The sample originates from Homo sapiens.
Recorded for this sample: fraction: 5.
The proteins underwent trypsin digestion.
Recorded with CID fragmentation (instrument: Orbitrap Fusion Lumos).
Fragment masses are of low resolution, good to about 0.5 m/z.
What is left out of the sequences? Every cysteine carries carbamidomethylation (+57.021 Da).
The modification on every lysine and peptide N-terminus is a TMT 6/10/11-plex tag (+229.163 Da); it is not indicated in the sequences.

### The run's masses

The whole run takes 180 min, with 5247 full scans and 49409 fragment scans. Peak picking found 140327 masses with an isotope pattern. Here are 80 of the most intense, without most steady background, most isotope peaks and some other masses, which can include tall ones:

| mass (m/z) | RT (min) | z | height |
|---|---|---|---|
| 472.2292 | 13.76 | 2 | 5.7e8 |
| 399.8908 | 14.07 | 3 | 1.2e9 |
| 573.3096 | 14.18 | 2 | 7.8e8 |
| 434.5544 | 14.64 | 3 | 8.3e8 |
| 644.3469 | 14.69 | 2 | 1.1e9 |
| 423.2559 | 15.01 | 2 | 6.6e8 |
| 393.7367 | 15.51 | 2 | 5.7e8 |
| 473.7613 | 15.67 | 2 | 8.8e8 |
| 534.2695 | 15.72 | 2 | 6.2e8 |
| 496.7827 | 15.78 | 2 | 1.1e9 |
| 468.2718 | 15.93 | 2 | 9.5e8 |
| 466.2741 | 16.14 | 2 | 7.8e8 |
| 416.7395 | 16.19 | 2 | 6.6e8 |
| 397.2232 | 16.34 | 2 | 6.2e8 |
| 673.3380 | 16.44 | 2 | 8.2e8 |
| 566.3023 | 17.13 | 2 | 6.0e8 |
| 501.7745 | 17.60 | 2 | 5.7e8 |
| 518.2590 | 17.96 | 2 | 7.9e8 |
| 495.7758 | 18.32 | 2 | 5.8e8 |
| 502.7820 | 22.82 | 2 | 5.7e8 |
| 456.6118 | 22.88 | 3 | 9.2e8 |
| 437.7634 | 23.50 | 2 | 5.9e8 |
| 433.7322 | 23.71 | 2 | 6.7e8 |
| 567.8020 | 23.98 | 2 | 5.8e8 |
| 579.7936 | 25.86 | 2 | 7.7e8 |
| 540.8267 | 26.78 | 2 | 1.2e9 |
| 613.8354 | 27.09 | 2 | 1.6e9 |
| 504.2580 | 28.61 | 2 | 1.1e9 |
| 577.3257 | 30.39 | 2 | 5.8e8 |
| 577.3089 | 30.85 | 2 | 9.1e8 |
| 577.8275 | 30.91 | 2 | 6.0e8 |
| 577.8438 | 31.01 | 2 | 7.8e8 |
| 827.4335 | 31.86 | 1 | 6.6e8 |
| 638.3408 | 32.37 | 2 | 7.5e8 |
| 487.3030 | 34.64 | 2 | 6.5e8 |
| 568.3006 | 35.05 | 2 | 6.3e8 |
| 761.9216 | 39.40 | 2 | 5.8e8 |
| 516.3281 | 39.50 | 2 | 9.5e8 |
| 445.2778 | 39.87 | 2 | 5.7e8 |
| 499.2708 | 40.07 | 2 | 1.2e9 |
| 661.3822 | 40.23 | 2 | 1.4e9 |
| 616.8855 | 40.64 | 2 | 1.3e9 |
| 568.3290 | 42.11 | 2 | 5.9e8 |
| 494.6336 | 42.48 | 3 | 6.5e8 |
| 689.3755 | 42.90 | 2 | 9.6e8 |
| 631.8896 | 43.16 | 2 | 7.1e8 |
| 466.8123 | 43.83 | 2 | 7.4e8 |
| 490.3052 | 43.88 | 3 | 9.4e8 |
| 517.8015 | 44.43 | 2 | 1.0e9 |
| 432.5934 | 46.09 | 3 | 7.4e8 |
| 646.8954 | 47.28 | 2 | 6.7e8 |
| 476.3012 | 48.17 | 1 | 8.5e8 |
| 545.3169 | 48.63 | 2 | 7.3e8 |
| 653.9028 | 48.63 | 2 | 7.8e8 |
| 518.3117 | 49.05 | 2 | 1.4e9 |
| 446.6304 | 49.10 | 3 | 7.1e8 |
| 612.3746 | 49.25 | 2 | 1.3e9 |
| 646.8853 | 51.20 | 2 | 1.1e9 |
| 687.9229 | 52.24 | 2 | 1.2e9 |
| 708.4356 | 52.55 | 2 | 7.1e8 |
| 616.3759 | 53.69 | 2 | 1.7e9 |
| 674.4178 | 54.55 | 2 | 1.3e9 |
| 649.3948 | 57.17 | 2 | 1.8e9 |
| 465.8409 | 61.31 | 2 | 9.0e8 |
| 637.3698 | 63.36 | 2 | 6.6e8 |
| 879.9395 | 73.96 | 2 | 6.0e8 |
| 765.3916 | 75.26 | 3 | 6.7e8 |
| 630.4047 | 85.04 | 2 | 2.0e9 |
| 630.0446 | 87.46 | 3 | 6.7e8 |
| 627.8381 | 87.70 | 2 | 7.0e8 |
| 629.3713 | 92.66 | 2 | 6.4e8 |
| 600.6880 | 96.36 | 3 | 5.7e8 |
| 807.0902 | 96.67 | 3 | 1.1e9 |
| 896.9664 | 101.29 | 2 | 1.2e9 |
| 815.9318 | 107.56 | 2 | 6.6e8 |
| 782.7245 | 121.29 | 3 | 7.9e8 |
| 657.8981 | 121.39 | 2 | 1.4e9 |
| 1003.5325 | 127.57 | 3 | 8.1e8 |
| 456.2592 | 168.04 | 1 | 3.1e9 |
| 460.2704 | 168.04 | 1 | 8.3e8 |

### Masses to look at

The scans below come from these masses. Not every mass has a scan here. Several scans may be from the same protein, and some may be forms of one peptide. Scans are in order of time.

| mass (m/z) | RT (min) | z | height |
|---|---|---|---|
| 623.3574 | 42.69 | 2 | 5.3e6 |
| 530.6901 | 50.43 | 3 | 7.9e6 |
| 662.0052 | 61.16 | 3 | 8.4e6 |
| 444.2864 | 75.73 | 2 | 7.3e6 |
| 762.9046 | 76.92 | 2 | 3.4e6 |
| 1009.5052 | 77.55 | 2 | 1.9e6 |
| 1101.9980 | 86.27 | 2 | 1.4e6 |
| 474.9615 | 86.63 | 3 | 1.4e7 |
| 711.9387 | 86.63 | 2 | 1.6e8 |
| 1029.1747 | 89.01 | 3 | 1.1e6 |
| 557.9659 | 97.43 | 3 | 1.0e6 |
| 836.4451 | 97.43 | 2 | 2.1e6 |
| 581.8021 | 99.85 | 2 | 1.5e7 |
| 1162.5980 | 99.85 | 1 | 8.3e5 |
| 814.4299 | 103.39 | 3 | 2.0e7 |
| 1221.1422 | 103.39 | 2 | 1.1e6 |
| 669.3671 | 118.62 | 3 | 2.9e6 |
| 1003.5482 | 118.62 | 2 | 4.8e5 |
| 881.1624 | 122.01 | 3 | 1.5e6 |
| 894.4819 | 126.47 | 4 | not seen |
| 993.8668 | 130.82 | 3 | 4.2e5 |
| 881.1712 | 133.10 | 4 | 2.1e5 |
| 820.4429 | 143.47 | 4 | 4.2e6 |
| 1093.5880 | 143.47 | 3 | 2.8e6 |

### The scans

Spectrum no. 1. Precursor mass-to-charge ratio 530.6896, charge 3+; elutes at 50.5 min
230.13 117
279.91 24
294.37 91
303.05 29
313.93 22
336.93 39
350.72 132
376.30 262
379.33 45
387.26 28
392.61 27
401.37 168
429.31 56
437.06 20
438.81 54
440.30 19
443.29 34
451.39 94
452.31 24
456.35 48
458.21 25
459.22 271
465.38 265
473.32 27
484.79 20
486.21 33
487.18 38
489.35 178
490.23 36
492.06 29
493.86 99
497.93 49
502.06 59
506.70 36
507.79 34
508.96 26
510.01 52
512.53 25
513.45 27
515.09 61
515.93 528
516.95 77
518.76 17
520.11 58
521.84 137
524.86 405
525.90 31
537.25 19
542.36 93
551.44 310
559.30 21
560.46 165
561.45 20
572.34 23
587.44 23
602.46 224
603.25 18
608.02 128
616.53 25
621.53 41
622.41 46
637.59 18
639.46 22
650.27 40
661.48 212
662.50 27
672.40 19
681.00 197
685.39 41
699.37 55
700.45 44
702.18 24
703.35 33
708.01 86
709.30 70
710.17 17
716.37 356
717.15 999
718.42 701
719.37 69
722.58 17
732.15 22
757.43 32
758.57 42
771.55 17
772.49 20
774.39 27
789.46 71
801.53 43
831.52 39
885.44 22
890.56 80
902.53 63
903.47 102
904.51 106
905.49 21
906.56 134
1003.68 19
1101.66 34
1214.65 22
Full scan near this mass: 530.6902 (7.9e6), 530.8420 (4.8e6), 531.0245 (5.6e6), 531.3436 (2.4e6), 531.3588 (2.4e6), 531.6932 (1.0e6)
Peak assignments:
ion	m/z
y1 +K	376.30
y2 +L	489.35
y3 +A	560.46
y4 +T	661.48
y5 +Q	789.46
y6 +T	890.56
y7 +I	1003.68
b1 +K	587.44
b1²⁺	294.37
b2²⁺ +I	350.72
b3 +T	801.53
b3²⁺	401.37
b4²⁺ +Q	465.38
b5²⁺ +T	515.93
b6 +A	1101.66
b6²⁺	551.44
b7²⁺ +L	608.02
y3-H2O or b6-H2O²⁺	542.36
parent-H2O³⁺	524.86
y2 isotope	490.23
y3 isotope	561.45
y4 isotope	662.50
Top hit: KITQTALK (confidence 99%)
From: Lysophosphatidylcholine acyltransferase 2 (LPCAT2, Q7L5N7)

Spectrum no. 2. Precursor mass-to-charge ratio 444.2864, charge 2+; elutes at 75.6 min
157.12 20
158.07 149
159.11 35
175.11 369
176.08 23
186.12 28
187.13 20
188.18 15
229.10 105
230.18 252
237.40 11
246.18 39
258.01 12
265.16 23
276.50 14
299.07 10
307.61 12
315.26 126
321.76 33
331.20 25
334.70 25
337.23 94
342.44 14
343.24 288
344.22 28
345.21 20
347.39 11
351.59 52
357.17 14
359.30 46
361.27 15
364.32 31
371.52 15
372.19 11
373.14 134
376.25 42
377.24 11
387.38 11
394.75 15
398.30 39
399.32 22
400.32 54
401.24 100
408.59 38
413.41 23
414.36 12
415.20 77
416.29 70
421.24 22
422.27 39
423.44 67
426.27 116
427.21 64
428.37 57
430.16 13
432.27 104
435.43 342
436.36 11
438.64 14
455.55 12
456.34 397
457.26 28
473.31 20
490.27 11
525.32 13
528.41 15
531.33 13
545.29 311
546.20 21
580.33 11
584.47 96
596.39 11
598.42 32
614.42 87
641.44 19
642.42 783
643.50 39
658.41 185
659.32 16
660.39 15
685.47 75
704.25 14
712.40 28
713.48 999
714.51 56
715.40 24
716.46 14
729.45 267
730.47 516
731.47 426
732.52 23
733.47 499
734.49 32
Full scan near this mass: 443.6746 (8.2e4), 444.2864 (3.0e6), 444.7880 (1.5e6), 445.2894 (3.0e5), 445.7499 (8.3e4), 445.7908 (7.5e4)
Peak assignments: none
Top hit: no confident match

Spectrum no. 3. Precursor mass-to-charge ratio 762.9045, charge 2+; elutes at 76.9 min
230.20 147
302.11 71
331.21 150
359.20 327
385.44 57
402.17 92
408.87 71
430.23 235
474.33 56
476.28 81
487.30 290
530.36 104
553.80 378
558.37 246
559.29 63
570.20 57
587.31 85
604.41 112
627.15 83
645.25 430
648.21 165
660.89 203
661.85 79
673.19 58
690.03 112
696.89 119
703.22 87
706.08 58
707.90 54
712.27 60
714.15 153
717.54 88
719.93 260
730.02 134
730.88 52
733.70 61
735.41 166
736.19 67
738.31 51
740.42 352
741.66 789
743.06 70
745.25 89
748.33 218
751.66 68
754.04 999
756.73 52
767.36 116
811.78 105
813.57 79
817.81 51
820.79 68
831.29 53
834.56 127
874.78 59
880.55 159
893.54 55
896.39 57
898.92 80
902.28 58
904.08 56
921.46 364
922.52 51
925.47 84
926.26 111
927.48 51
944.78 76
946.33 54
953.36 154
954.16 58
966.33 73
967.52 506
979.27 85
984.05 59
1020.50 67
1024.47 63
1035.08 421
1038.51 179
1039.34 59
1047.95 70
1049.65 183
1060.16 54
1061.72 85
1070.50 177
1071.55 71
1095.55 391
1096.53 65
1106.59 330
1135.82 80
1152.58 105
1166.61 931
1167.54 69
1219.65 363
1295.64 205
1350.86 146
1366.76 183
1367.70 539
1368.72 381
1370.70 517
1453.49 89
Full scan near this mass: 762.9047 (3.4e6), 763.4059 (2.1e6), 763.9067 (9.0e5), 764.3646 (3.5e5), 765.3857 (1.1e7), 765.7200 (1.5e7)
Peak assignments:
ion	m/z
y4	476.28
y5 +Q	604.41
y6 +Y	767.36
y7 +L	880.55
y8 +S	967.52
y9 +A	1038.51
y10 +G	1095.55
y11 +A	1166.61
b1 +E	359.20
b2 +A	430.23
b3 +G	487.30
b4 +A	558.37
b5 +S	645.25
b7 +LY	921.46
b8 +Q	1049.65
b9 +G	1106.59
b10 +L	1219.65
y5-NH3	587.31
y9-H2O	1020.50
b6-H2O	740.42
a1	331.21
a4	530.36
a7	893.54
a2 or y3-NH3	402.17
parent-H2O²⁺	754.04
b4 isotope	559.29
b7 isotope	922.52
y9 isotope	1039.34
y10 isotope	1096.53
y11 isotope	1167.54
Top hit: EAGASLYQGLMR (confidence 99%)
From: Piezo-type mechanosensitive ion channel component 1 (PIEZO1, Q92508)

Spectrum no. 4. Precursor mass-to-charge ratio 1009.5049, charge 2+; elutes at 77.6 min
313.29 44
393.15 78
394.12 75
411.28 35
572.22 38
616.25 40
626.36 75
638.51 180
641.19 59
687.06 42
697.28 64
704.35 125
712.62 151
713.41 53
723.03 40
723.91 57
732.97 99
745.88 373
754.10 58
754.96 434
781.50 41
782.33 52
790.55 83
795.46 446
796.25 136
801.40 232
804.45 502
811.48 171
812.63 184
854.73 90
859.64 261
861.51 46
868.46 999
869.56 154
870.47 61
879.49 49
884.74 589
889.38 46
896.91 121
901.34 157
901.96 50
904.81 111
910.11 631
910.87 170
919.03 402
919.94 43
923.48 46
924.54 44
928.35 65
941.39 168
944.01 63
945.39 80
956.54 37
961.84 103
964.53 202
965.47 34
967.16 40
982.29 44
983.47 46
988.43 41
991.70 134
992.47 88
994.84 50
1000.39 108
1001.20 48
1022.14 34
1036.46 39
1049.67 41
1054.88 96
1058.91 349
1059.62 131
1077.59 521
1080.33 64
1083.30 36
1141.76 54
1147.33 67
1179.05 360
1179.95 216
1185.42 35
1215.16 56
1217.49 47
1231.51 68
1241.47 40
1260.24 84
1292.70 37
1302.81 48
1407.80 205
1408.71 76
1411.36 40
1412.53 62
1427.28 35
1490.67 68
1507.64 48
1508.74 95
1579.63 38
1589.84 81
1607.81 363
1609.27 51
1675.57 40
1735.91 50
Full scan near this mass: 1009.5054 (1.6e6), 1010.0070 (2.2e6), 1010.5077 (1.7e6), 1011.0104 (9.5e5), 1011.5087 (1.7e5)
Peak assignments:
ion	m/z
y3 +QTY	411.28
y8	941.39
y10 +YI	1217.49
b4	638.51
b5 +Y	801.40
b6 +Y	964.53
b7 +I	1077.59
b9 +TN	1292.70
b10 +D	1407.80
b10²⁺	704.35
b11 +T	1508.74
b11²⁺	754.96
b12 +V	1607.81
b12²⁺	804.45
b13 +Q	1735.91
b13²⁺	868.46
b14²⁺ +T	919.03
y3-H2O	393.15
y8-H2O	923.48
y9-H2O	1036.46
b7-H2O	1059.62
b11-H2O	1490.67
b12-H2O	1589.84
a7	1049.67
parent-H2O²⁺	1000.39
b6 isotope	965.47
b10 isotope	1408.71
Top hit: IASHYYITNDTVQTY (confidence 99%)
From: U5 small nuclear ribonucleoprotein 200 kDa helicase (SNRNP200, O75643)

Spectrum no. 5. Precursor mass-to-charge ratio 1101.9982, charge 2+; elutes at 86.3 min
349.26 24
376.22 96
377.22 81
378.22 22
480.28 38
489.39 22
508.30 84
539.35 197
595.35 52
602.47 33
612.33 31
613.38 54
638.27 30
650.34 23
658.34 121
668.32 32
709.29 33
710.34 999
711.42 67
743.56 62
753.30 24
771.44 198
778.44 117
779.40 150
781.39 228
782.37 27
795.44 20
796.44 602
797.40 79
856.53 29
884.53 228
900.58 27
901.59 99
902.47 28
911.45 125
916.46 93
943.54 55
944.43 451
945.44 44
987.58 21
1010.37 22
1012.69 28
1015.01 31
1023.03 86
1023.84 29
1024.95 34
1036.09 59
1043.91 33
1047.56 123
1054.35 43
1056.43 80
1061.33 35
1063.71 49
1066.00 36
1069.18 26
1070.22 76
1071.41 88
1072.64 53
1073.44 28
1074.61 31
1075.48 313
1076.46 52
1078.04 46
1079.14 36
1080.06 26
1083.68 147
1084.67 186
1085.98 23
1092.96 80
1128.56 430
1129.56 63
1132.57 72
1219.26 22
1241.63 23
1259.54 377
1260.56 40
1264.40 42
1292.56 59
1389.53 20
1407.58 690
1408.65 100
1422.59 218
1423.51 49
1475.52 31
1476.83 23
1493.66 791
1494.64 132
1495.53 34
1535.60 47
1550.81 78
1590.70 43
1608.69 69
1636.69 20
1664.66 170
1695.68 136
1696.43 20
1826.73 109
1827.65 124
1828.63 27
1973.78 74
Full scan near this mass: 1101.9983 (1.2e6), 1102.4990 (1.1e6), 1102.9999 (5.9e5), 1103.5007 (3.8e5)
Peak assignments:
ion	m/z
y1 +K	376.22
y2 +Y	539.35
y3 +E	668.32
y4 +Q	796.44
y5 +D	911.45
y6 +C	1071.41
y7 +G	1128.56
y8 +M	1259.54
y9 +Y	1422.59
y10 +A	1493.66
y11 +D	1608.69
y12 +S	1695.68
y13 +M	1826.73
b1 +F	377.22
b2 +M	508.30
b3 +S	595.35
b4 +D	710.34
b5 +A	781.39
b6 +Y	944.43
b7 +M	1075.48
b8 +G	1132.57
b9 +C	1292.56
b10 +D	1407.58
b11 +Q	1535.60
b12 +E	1664.66
y3-H2O	650.34
y4-H2O	778.44
y4-NH3	779.40
y8-H2O	1241.63
y11-H2O	1590.70
b10-H2O	1389.53
a1	349.26
a2	480.28
a5	753.30
a6	916.46
a7	1047.56
a12	1636.69
parent-H2O²⁺	1092.96
b1 isotope	378.22
b4 isotope	711.42
b5 isotope	782.37
y4 isotope	797.40
b6 isotope	945.44
b7 isotope	1076.46
y7 isotope	1129.56
y8 isotope	1260.56
b10 isotope	1408.65
y9 isotope	1423.51
y10 isotope	1494.64
Top hit: FMSDAYMGCDQEYK (confidence 99%)
From: U5 small nuclear ribonucleoprotein 200 kDa helicase (SNRNP200, O75643)

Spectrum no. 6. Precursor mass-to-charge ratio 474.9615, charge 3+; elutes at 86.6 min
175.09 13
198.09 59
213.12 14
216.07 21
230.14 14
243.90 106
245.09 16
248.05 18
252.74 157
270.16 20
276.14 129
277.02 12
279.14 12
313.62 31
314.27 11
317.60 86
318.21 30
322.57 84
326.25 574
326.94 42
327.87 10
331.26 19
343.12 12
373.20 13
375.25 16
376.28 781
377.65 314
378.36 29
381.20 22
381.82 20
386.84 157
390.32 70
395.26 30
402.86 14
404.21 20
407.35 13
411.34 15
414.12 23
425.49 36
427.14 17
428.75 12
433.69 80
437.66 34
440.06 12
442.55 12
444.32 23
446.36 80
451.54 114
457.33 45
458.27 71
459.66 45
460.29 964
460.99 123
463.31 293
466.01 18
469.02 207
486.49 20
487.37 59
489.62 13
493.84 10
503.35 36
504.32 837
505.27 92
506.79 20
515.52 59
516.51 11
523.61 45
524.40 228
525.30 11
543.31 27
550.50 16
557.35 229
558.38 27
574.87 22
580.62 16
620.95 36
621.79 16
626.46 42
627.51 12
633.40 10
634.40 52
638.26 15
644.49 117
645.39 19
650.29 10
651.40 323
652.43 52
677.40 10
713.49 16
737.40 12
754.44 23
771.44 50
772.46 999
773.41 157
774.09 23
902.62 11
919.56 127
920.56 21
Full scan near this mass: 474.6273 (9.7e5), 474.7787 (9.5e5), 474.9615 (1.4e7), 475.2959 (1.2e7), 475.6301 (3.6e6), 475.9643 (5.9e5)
Peak assignments:
ion	m/z
y1 +K	376.28
y2 +Q	504.32
y2²⁺	252.74
y3 +F	651.40
y3²⁺	326.25
y4²⁺ +Q	390.32
y5²⁺ +S	433.69
b2 +LT	444.32
b3 +L	557.35
b4 +S	644.49
b4²⁺	322.57
b5 +Q	772.46
b5²⁺	386.84
b6 +F	919.56
b6²⁺	460.29
b7²⁺ +Q	524.40
y3-NH3	634.40
b5-H2O	754.44
b5-H2O²⁺	377.65
b6-H2O²⁺	451.54
parent-H2O³⁺	469.02
y2 isotope	505.27
b3 isotope	558.38
b4 isotope	645.39
y3 isotope	652.43
b5 isotope	773.41
b6 isotope	920.56
Top hit: LTLSQFQK (confidence 99%)
From: Nuclear pore complex protein Nup93 (NUP93, Q8N1F7)

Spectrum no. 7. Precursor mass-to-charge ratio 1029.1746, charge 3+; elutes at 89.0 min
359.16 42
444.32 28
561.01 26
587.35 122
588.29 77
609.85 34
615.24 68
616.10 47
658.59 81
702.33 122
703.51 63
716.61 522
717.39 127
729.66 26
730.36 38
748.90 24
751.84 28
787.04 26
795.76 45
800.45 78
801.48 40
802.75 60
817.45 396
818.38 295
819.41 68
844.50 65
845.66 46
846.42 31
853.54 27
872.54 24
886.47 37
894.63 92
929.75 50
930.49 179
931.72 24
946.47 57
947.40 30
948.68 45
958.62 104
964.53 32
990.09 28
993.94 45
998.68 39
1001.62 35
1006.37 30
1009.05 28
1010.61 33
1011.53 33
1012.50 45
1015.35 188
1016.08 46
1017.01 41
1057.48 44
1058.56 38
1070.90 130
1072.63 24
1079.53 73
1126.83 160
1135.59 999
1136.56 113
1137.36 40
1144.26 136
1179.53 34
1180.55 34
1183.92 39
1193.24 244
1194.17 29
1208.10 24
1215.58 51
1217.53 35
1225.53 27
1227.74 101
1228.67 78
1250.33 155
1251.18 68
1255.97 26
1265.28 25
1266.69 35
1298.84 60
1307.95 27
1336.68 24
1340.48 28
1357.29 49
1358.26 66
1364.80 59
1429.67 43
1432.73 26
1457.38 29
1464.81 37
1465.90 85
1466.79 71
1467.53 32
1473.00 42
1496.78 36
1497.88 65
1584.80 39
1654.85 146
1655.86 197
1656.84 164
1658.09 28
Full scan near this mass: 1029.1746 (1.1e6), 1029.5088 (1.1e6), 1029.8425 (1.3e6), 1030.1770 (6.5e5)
Peak assignments:
ion	m/z
y8	800.45
y12	1227.74
y15 +PTA	1496.78
y15²⁺	748.90
y17 +AS	1654.85
y21²⁺	1070.90
y24²⁺ +DDE	1250.33
b1 +E	359.16
b3 +LD	587.35
b4 +D	702.33
b5 +D	817.45
b6 +E	946.47
b8 +RD	1217.53
b10²⁺ +VD	716.61
b14²⁺	894.63
b16²⁺ +AG	958.62
b17²⁺ +L	1015.35
b22²⁺	1265.28
b24²⁺ +LA	1357.29
y6 or b9²⁺	658.59
b4 isotope	703.51
y8 isotope	801.48
b6 isotope	947.40
y12 isotope	1228.67
Top hit: ELDDDERDVDASPTAGLQEAATLAPTR (confidence 99%)
From: Piezo-type mechanosensitive ion channel component 1 (PIEZO1, Q92508)

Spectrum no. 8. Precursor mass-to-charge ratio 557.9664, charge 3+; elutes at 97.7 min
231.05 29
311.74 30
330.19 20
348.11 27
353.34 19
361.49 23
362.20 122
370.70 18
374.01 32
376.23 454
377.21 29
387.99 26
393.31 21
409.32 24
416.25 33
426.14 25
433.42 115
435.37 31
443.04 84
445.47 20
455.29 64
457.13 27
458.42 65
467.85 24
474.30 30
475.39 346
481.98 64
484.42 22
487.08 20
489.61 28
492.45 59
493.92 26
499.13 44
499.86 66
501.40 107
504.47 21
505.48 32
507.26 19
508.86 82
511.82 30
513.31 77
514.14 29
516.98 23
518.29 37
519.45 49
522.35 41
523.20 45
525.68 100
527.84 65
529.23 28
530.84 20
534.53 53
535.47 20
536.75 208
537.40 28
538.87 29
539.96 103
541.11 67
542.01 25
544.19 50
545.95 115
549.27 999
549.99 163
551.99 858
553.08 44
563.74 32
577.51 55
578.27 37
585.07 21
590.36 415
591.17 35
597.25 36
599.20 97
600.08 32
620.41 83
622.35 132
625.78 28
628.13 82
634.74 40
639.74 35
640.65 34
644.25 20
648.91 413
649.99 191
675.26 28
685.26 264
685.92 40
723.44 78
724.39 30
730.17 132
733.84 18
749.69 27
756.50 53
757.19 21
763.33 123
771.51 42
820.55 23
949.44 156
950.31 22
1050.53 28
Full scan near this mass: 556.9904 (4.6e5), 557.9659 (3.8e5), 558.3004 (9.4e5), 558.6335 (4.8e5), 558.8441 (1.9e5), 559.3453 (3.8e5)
Peak assignments:
ion	m/z
y1 +K	376.23
y3 +M[Oxidation]V	622.35
y4 +T	723.44
y4²⁺	362.20
b5	763.33
b6 +W	949.44
b7 +T	1050.53
b7²⁺	525.68
b8²⁺ +M[Oxidation]	599.20
b9²⁺ +V	648.91
b8-H2O²⁺	590.36
y2 or b6²⁺	475.39
parent-H2O³⁺	551.99
y1 isotope	377.21
y4 isotope	724.39
b6 isotope	950.31
Top hit: SISDMWTM[Oxidation]VK (confidence 98%)
From: Nuclear pore complex protein Nup93 (NUP93, Q8N1F7)

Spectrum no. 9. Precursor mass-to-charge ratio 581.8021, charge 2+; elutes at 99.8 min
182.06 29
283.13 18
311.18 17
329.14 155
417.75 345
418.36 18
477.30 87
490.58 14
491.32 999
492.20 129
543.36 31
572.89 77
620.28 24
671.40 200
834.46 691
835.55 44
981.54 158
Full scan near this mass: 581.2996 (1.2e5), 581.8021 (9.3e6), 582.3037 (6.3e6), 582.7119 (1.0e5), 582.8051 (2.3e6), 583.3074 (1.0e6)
Peak assignments:
ion	m/z
y1 +Y	182.06
y2 +F	329.14
y3 +Y	492.20
y4 +Q	620.28
b3 +EAL	543.36
b4 +Q	671.40
b5 +Y	834.46
b6 +F	981.54
y2-H2O	311.18
parent-H2O²⁺	572.89
b5 isotope	835.55
Top hit: EALQYFY (confidence 99%)
From: Nuclear pore complex protein Nup93 (NUP93, Q8N1F7)

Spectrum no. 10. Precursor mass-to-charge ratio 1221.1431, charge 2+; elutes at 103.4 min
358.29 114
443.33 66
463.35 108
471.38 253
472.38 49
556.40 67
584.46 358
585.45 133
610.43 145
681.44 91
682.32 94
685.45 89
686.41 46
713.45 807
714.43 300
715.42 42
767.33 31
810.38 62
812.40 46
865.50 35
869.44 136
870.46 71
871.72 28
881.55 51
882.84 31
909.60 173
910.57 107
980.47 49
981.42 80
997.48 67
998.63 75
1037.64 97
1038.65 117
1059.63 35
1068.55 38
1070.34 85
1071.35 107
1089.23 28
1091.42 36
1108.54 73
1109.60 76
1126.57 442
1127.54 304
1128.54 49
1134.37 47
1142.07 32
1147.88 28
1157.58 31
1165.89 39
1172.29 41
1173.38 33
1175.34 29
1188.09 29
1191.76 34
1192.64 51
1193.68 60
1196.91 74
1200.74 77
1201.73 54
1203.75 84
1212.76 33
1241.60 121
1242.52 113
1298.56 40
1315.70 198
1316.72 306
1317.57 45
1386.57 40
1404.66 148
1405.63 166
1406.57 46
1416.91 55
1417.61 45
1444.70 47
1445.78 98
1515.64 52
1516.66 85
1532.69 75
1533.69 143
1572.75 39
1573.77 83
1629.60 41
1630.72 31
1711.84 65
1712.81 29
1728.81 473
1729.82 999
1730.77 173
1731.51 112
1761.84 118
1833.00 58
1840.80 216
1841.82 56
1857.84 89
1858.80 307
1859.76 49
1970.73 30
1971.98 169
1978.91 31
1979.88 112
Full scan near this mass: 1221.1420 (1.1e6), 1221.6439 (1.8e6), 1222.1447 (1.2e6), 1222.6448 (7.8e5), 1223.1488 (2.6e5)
Peak assignments:
ion	m/z
y2 +SK	463.35
y3 +F	610.43
y4 +A	681.44
y5 +M	812.40
y6 +G	869.44
y7 +Q	997.48
y8 +E	1126.57
y9 +D	1241.60
y10 +Y	1404.66
y11 +Q	1532.69
y13 +PV	1728.81
y14 +E	1857.84
b2 +QL	471.38
b3 +I	584.46
b4 +E	713.45
b5 +P	810.38
b6 +V	909.60
b7 +Q	1037.64
b8 +Y	1200.74
b9 +D	1315.70
b10 +E	1444.70
b11 +Q	1572.75
b15	1978.91
y7-NH3	980.47
y8-H2O	1108.54
y8-NH3	1109.60
y10-H2O	1386.57
y11-NH3	1515.64
y13-NH3	1711.84
y14-NH3	1840.80
a2	443.33
a3	556.40
a4	685.45
a6	881.55
b1 or y1-H2O	358.29
b2 isotope	472.38
b3 isotope	585.45
b4 isotope	714.43
y6 isotope	870.46
b6 isotope	910.57
y8 isotope	1127.54
b8 isotope	1201.73
y9 isotope	1242.52
y13-NH3 isotope	1712.81
y14-NH3 isotope	1841.82
Top hit: QLIEPVQYDEQGMAFSK (confidence 99%)
From: Small ribosomal subunit protein uS9m (MRPS9, P82933)

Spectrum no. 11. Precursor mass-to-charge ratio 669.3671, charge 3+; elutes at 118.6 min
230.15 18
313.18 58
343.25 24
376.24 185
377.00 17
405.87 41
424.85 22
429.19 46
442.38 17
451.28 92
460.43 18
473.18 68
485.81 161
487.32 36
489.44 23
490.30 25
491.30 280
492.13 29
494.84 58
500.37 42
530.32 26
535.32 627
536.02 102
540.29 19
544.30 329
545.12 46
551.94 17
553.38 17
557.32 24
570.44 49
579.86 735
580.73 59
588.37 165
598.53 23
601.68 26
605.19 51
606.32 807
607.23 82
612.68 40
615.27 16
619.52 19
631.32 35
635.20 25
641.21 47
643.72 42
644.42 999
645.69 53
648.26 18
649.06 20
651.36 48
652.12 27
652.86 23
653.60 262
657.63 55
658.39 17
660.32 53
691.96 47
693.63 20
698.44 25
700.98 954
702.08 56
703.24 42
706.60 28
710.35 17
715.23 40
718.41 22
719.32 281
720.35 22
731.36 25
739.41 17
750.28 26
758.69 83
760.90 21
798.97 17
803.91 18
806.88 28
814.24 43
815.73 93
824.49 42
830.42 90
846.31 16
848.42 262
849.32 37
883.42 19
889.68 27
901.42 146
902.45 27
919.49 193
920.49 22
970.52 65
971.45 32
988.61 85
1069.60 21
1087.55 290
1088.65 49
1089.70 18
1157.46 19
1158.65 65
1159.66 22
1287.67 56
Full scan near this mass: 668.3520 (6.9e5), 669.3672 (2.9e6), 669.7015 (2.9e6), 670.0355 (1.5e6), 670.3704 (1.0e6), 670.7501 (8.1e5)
Peak assignments:
ion	m/z
y1 +K	376.24
y2 +D	491.30
y3 +D	606.32
y4 +L	719.32
y5 +E	848.42
y6 +A	919.49
b1 +L	343.25
b3 +VD	557.32
b5 +LC	830.42
b6 +A	901.42
b7 +S	988.61
b7²⁺	494.84
b8 +V	1087.55
b8²⁺	544.30
b9 +A	1158.65
b9²⁺	579.86
b10 +E	1287.67
b10²⁺	644.42
b11²⁺ +L	700.98
b12²⁺ +D	758.69
b13²⁺ +D	815.73
y3-H2O	588.37
b7-H2O	970.52
b7-H2O²⁺	485.81
b8-H2O	1069.60
b8-H2O²⁺	535.32
b6²⁺ or y6-H2O²⁺	451.28
y2 isotope	492.13
y3 isotope	607.23
y4 isotope	720.35
y5 isotope	849.32
y6 isotope	920.49
b7-H2O isotope	971.45
b8 isotope	1088.65
b9 isotope	1159.66
Top hit: LVDLCASVAELDDK (confidence 99%)
From: Nuclear pore complex protein Nup93 (NUP93, Q8N1F7)

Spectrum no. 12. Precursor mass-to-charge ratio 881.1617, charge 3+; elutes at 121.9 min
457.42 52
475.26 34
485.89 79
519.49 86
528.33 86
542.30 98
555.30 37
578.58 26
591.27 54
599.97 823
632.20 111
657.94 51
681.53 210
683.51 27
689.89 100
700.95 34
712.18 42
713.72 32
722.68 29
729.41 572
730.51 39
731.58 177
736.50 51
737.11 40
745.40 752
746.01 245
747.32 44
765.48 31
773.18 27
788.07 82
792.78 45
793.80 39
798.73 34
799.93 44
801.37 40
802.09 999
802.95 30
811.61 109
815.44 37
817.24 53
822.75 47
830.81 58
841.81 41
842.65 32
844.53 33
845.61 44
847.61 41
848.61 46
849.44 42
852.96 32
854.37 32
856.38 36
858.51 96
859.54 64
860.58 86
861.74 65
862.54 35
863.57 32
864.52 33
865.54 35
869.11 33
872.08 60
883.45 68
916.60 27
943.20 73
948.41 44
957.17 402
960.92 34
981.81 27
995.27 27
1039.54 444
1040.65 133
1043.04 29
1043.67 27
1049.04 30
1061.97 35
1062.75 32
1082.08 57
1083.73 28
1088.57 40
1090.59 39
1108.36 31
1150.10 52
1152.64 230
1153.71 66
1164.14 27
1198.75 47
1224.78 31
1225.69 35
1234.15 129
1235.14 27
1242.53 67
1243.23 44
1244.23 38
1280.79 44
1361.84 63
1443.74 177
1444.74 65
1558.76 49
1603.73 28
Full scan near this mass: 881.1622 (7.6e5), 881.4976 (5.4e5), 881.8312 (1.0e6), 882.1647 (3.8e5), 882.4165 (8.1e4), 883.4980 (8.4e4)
Peak assignments:
ion	m/z
y6	729.41
y8 +YF	1039.54
y9 +L	1152.64
y11 +YQ	1443.74
y12 +D	1558.76
y17²⁺	1150.10
b6	1083.73
b6²⁺	542.30
b7 +D	1198.75
b7²⁺	599.97
b8 +Y	1361.84
b8²⁺	681.53
b9²⁺ +Q	745.40
b10²⁺ +L	802.09
b12²⁺ +YF	957.17
b17²⁺	1234.15
y7-H2O	858.51
b2-NH3	683.51
y6 isotope	730.51
y8 isotope	1040.65
y9 isotope	1153.71
y11 isotope	1444.74
Top hit: IKVNGIDYQLYFPITQDR (confidence 99%)
From: Small ribosomal subunit protein uS9m (MRPS9, P82933)

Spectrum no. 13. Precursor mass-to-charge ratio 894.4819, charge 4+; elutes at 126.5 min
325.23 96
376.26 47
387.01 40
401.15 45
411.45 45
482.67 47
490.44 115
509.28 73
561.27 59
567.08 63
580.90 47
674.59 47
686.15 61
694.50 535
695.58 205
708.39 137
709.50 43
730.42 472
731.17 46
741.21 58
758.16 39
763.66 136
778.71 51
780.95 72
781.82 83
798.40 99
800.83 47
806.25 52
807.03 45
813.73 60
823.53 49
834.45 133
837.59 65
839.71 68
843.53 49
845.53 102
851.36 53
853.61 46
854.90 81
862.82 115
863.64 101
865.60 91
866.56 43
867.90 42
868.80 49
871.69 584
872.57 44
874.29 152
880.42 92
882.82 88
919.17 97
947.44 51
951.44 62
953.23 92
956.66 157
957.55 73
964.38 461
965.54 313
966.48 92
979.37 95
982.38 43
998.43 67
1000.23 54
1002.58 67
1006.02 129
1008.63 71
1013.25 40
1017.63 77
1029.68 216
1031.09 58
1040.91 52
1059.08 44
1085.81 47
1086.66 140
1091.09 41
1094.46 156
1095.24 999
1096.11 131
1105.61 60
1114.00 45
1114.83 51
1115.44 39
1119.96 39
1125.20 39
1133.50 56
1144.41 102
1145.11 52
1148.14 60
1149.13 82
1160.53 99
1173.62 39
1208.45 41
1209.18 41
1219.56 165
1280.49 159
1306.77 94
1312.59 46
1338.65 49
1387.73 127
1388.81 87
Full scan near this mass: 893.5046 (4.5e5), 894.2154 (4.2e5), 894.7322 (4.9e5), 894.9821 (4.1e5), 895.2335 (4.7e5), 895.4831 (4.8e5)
Peak assignments:
ion	m/z
y1 +K	376.26
y2 +N	490.44
y3 +A	561.27
y4 +F	708.39
y7 +PVL	1017.63
y15²⁺	1094.46
y15³⁺	730.42
y16²⁺ +V	1144.41
b6	964.38
b8 +PV	1160.53
b10 +QV	1387.73
b10²⁺	694.50
y4 isotope	709.50
b6 isotope	965.54
b10 isotope	1388.81
Top hit: VEVEFMPVQVPNDEEKNDPVLFANK (confidence 99%)
From: Lysophosphatidylcholine acyltransferase 2 (LPCAT2, Q7L5N7)

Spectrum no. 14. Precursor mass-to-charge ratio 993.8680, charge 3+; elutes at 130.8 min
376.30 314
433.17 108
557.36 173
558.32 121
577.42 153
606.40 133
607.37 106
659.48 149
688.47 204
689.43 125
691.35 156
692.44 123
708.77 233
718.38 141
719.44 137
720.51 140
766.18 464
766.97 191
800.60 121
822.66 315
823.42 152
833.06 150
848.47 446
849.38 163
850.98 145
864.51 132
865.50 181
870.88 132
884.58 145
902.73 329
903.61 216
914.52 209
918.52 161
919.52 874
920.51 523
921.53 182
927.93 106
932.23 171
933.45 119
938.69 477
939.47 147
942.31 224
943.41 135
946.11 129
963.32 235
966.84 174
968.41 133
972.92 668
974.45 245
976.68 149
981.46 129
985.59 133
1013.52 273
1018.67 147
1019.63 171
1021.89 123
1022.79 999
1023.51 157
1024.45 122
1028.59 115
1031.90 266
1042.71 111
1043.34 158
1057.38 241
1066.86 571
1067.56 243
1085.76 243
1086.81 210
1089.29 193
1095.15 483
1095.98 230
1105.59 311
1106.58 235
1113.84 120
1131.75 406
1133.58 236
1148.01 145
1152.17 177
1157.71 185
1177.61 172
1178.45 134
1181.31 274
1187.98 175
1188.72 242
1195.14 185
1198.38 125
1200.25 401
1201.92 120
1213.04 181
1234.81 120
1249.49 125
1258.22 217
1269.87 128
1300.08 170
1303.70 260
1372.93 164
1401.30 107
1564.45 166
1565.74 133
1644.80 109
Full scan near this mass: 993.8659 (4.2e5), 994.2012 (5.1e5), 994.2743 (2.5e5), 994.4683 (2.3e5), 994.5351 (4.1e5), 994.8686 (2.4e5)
Compared with scan 11, this peptide measures about 973.50 Da heavier. Shared peaks include that scan's y1, y3, y5 and y6. Shifted by that mass, divided by the ion's charge: scan 11's b7²⁺ to 981.46 (b16²⁺ here), b9²⁺ to 1066.86 (b18²⁺ here), b11²⁺ to 1187.98 (b20²⁺ here).
Peak assignments:
ion	m/z
y1 +K	376.30
y3 +DD	606.40
y5 +EL	848.47
y6 +A	919.52
y7 +V	1018.67
y8 +S	1105.59
y15²⁺	946.11
y21²⁺	1269.87
b3 +IVN[Deamidated]	557.36
b6 +GHL	864.51
b11²⁺	708.77
b12²⁺ +D	766.18
b13²⁺ +L	822.66
b14²⁺ +C	902.73
b16²⁺ +AS	981.46
b18²⁺ +VA	1066.86
b20²⁺ +EL	1187.98
y5 isotope	849.38
y6 isotope	920.51
y8 isotope	1106.58
Top hit: IVN[Deamidated]GHLQPNLVDLCASVAELDDK (confidence 95%)
From: Nuclear pore complex protein Nup93 (NUP93, Q8N1F7)

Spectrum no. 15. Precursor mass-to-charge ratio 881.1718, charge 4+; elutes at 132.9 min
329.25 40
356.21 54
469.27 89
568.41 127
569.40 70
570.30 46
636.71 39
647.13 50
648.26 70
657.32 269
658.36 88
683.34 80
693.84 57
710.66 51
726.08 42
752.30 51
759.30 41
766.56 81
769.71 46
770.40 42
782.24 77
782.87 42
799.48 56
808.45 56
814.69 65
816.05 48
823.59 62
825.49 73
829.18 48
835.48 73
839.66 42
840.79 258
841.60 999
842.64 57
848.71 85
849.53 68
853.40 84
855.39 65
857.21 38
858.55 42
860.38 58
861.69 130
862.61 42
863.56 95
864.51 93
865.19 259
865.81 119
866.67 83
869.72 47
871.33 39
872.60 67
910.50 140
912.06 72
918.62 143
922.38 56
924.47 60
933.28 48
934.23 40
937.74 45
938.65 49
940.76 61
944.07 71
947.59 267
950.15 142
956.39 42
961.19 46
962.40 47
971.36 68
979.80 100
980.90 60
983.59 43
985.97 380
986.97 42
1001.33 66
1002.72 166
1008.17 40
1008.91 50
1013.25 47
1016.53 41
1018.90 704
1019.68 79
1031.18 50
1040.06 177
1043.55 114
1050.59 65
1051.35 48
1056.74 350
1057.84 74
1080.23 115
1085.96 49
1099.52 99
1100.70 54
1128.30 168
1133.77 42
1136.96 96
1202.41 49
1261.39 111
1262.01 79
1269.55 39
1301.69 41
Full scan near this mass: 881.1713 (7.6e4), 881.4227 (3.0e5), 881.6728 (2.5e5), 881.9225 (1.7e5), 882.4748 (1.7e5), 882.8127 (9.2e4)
Peak assignments: none
Top hit: unassigned

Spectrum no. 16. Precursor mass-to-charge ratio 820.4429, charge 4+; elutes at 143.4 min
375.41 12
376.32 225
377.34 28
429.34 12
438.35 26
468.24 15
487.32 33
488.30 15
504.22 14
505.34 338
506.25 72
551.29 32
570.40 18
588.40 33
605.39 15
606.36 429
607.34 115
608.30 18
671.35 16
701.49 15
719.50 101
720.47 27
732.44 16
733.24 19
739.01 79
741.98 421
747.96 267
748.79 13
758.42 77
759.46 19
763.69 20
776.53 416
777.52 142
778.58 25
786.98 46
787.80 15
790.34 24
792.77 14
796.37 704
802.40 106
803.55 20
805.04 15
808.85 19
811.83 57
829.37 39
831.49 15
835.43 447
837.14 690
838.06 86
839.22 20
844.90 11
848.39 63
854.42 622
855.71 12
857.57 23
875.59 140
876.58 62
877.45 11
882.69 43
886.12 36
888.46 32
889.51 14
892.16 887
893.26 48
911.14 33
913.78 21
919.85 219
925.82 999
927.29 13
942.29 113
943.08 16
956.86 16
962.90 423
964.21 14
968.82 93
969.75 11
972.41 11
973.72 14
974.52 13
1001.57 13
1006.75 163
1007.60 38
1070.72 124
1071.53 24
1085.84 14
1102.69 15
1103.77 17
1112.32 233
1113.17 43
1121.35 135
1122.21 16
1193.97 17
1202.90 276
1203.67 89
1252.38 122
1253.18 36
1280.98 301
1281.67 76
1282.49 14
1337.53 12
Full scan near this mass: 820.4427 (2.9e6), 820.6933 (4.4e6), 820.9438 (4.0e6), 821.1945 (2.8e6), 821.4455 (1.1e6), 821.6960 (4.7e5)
Peak assignments:
ion	m/z
y1 +K	376.32
y2 +E	505.34
y3 +T	606.36
y4 +I	719.50
y5 +G	776.53
y6 +V	875.59
y6²⁺	438.35
b10²⁺	739.01
b12²⁺ +PV	837.14
b14²⁺ +PL	942.29
b15²⁺ +E	1006.75
b16²⁺ +Q	1070.72
b17²⁺ +T	1121.35
b19²⁺ +YV	1252.38
b20²⁺ +G	1280.98
y2-H2O	487.32
y3-H2O	588.40
y5-H2O	758.42
b17-H2O²⁺	1112.32
b18²⁺ or y19-H2O²⁺	1202.90
y1 isotope	377.34
y2 isotope	506.25
y3 isotope	607.34
y4 isotope	720.47
y5-H2O isotope	759.46
y5 isotope	777.52
Top hit: GLFYFDNSFRPVPLEQTYVGITEK (confidence 99%)
From: U5 small nuclear ribonucleoprotein 200 kDa helicase (SNRNP200, O75643)

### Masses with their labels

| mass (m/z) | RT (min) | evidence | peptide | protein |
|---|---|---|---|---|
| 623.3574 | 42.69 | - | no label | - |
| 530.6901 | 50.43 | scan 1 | KITQTALK | LPCAT2 |
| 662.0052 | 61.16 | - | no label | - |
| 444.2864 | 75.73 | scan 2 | no label | - |
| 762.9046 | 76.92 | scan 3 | EAGASLYQGLMR | PIEZO1 |
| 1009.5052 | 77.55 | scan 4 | IASHYYITNDTVQTY | SNRNP200 |
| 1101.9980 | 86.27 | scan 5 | FMSDAYMGCDQEYK | SNRNP200 |
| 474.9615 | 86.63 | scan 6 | LTLSQFQK | NUP93 |
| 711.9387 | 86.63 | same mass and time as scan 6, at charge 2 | LTLSQFQK | NUP93 |
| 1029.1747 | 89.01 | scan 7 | ELDDDERDVDASPTAGLQEAATLAPTR | PIEZO1 |
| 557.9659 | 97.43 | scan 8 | SISDMWTM[Oxidation]VK | NUP93 |
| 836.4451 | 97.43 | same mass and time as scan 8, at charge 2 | SISDMWTM[Oxidation]VK | NUP93 |
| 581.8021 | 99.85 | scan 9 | EALQYFY | NUP93 |
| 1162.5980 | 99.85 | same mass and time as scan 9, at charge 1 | EALQYFY | NUP93 |
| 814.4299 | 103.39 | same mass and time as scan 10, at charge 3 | QLIEPVQYDEQGMAFSK | MRPS9 |
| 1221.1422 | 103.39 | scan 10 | QLIEPVQYDEQGMAFSK | MRPS9 |
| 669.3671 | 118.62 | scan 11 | LVDLCASVAELDDK | NUP93 |
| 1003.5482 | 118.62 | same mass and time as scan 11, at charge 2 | LVDLCASVAELDDK | NUP93 |
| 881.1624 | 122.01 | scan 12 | IKVNGIDYQLYFPITQDR | MRPS9 |
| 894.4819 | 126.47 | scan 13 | VEVEFMPVQVPNDEEKNDPVLFANK | LPCAT2 |
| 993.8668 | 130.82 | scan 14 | IVN[Deamidated]GHLQPNLVDLCASVAELDDK | NUP93 |
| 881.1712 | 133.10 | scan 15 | no label | - |
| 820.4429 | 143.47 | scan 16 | GLFYFDNSFRPVPLEQTYVGITEK | SNRNP200 |
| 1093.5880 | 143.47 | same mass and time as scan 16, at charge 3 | GLFYFDNSFRPVPLEQTYVGITEK | SNRNP200 |

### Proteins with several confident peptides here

- Scans 1 and 13: 2 peptides of Lysophosphatidylcholine acyltransferase 2 (LPCAT2, Q7L5N7). These scans cover residues 105-112 and 281-305 of its 544 residues.
- Scans 3 and 7: 2 peptides of Piezo-type mechanosensitive ion channel component 1 (PIEZO1, Q92508). These scans cover residues 154-180 and 1632-1643 of its 2521 residues.
- Scans 4, 5 and 16: 3 peptides of U5 small nuclear ribonucleoprotein 200 kDa helicase (SNRNP200, O75643). These scans cover residues 672-695, 987-1001 and 2108-2121 of its 2136 residues.
- Scans 6, 8, 9, 11 and 14: 5 peptides of Nuclear pore complex protein Nup93 (NUP93, Q8N1F7). These scans cover residues 196-228, 435-442 and 546-552 of its 819 residues.
- Scans 10 and 12: 2 peptides of Small ribosomal subunit protein uS9m (MRPS9, P82933). These scans cover residues 255-271 and 293-310 of its 396 residues.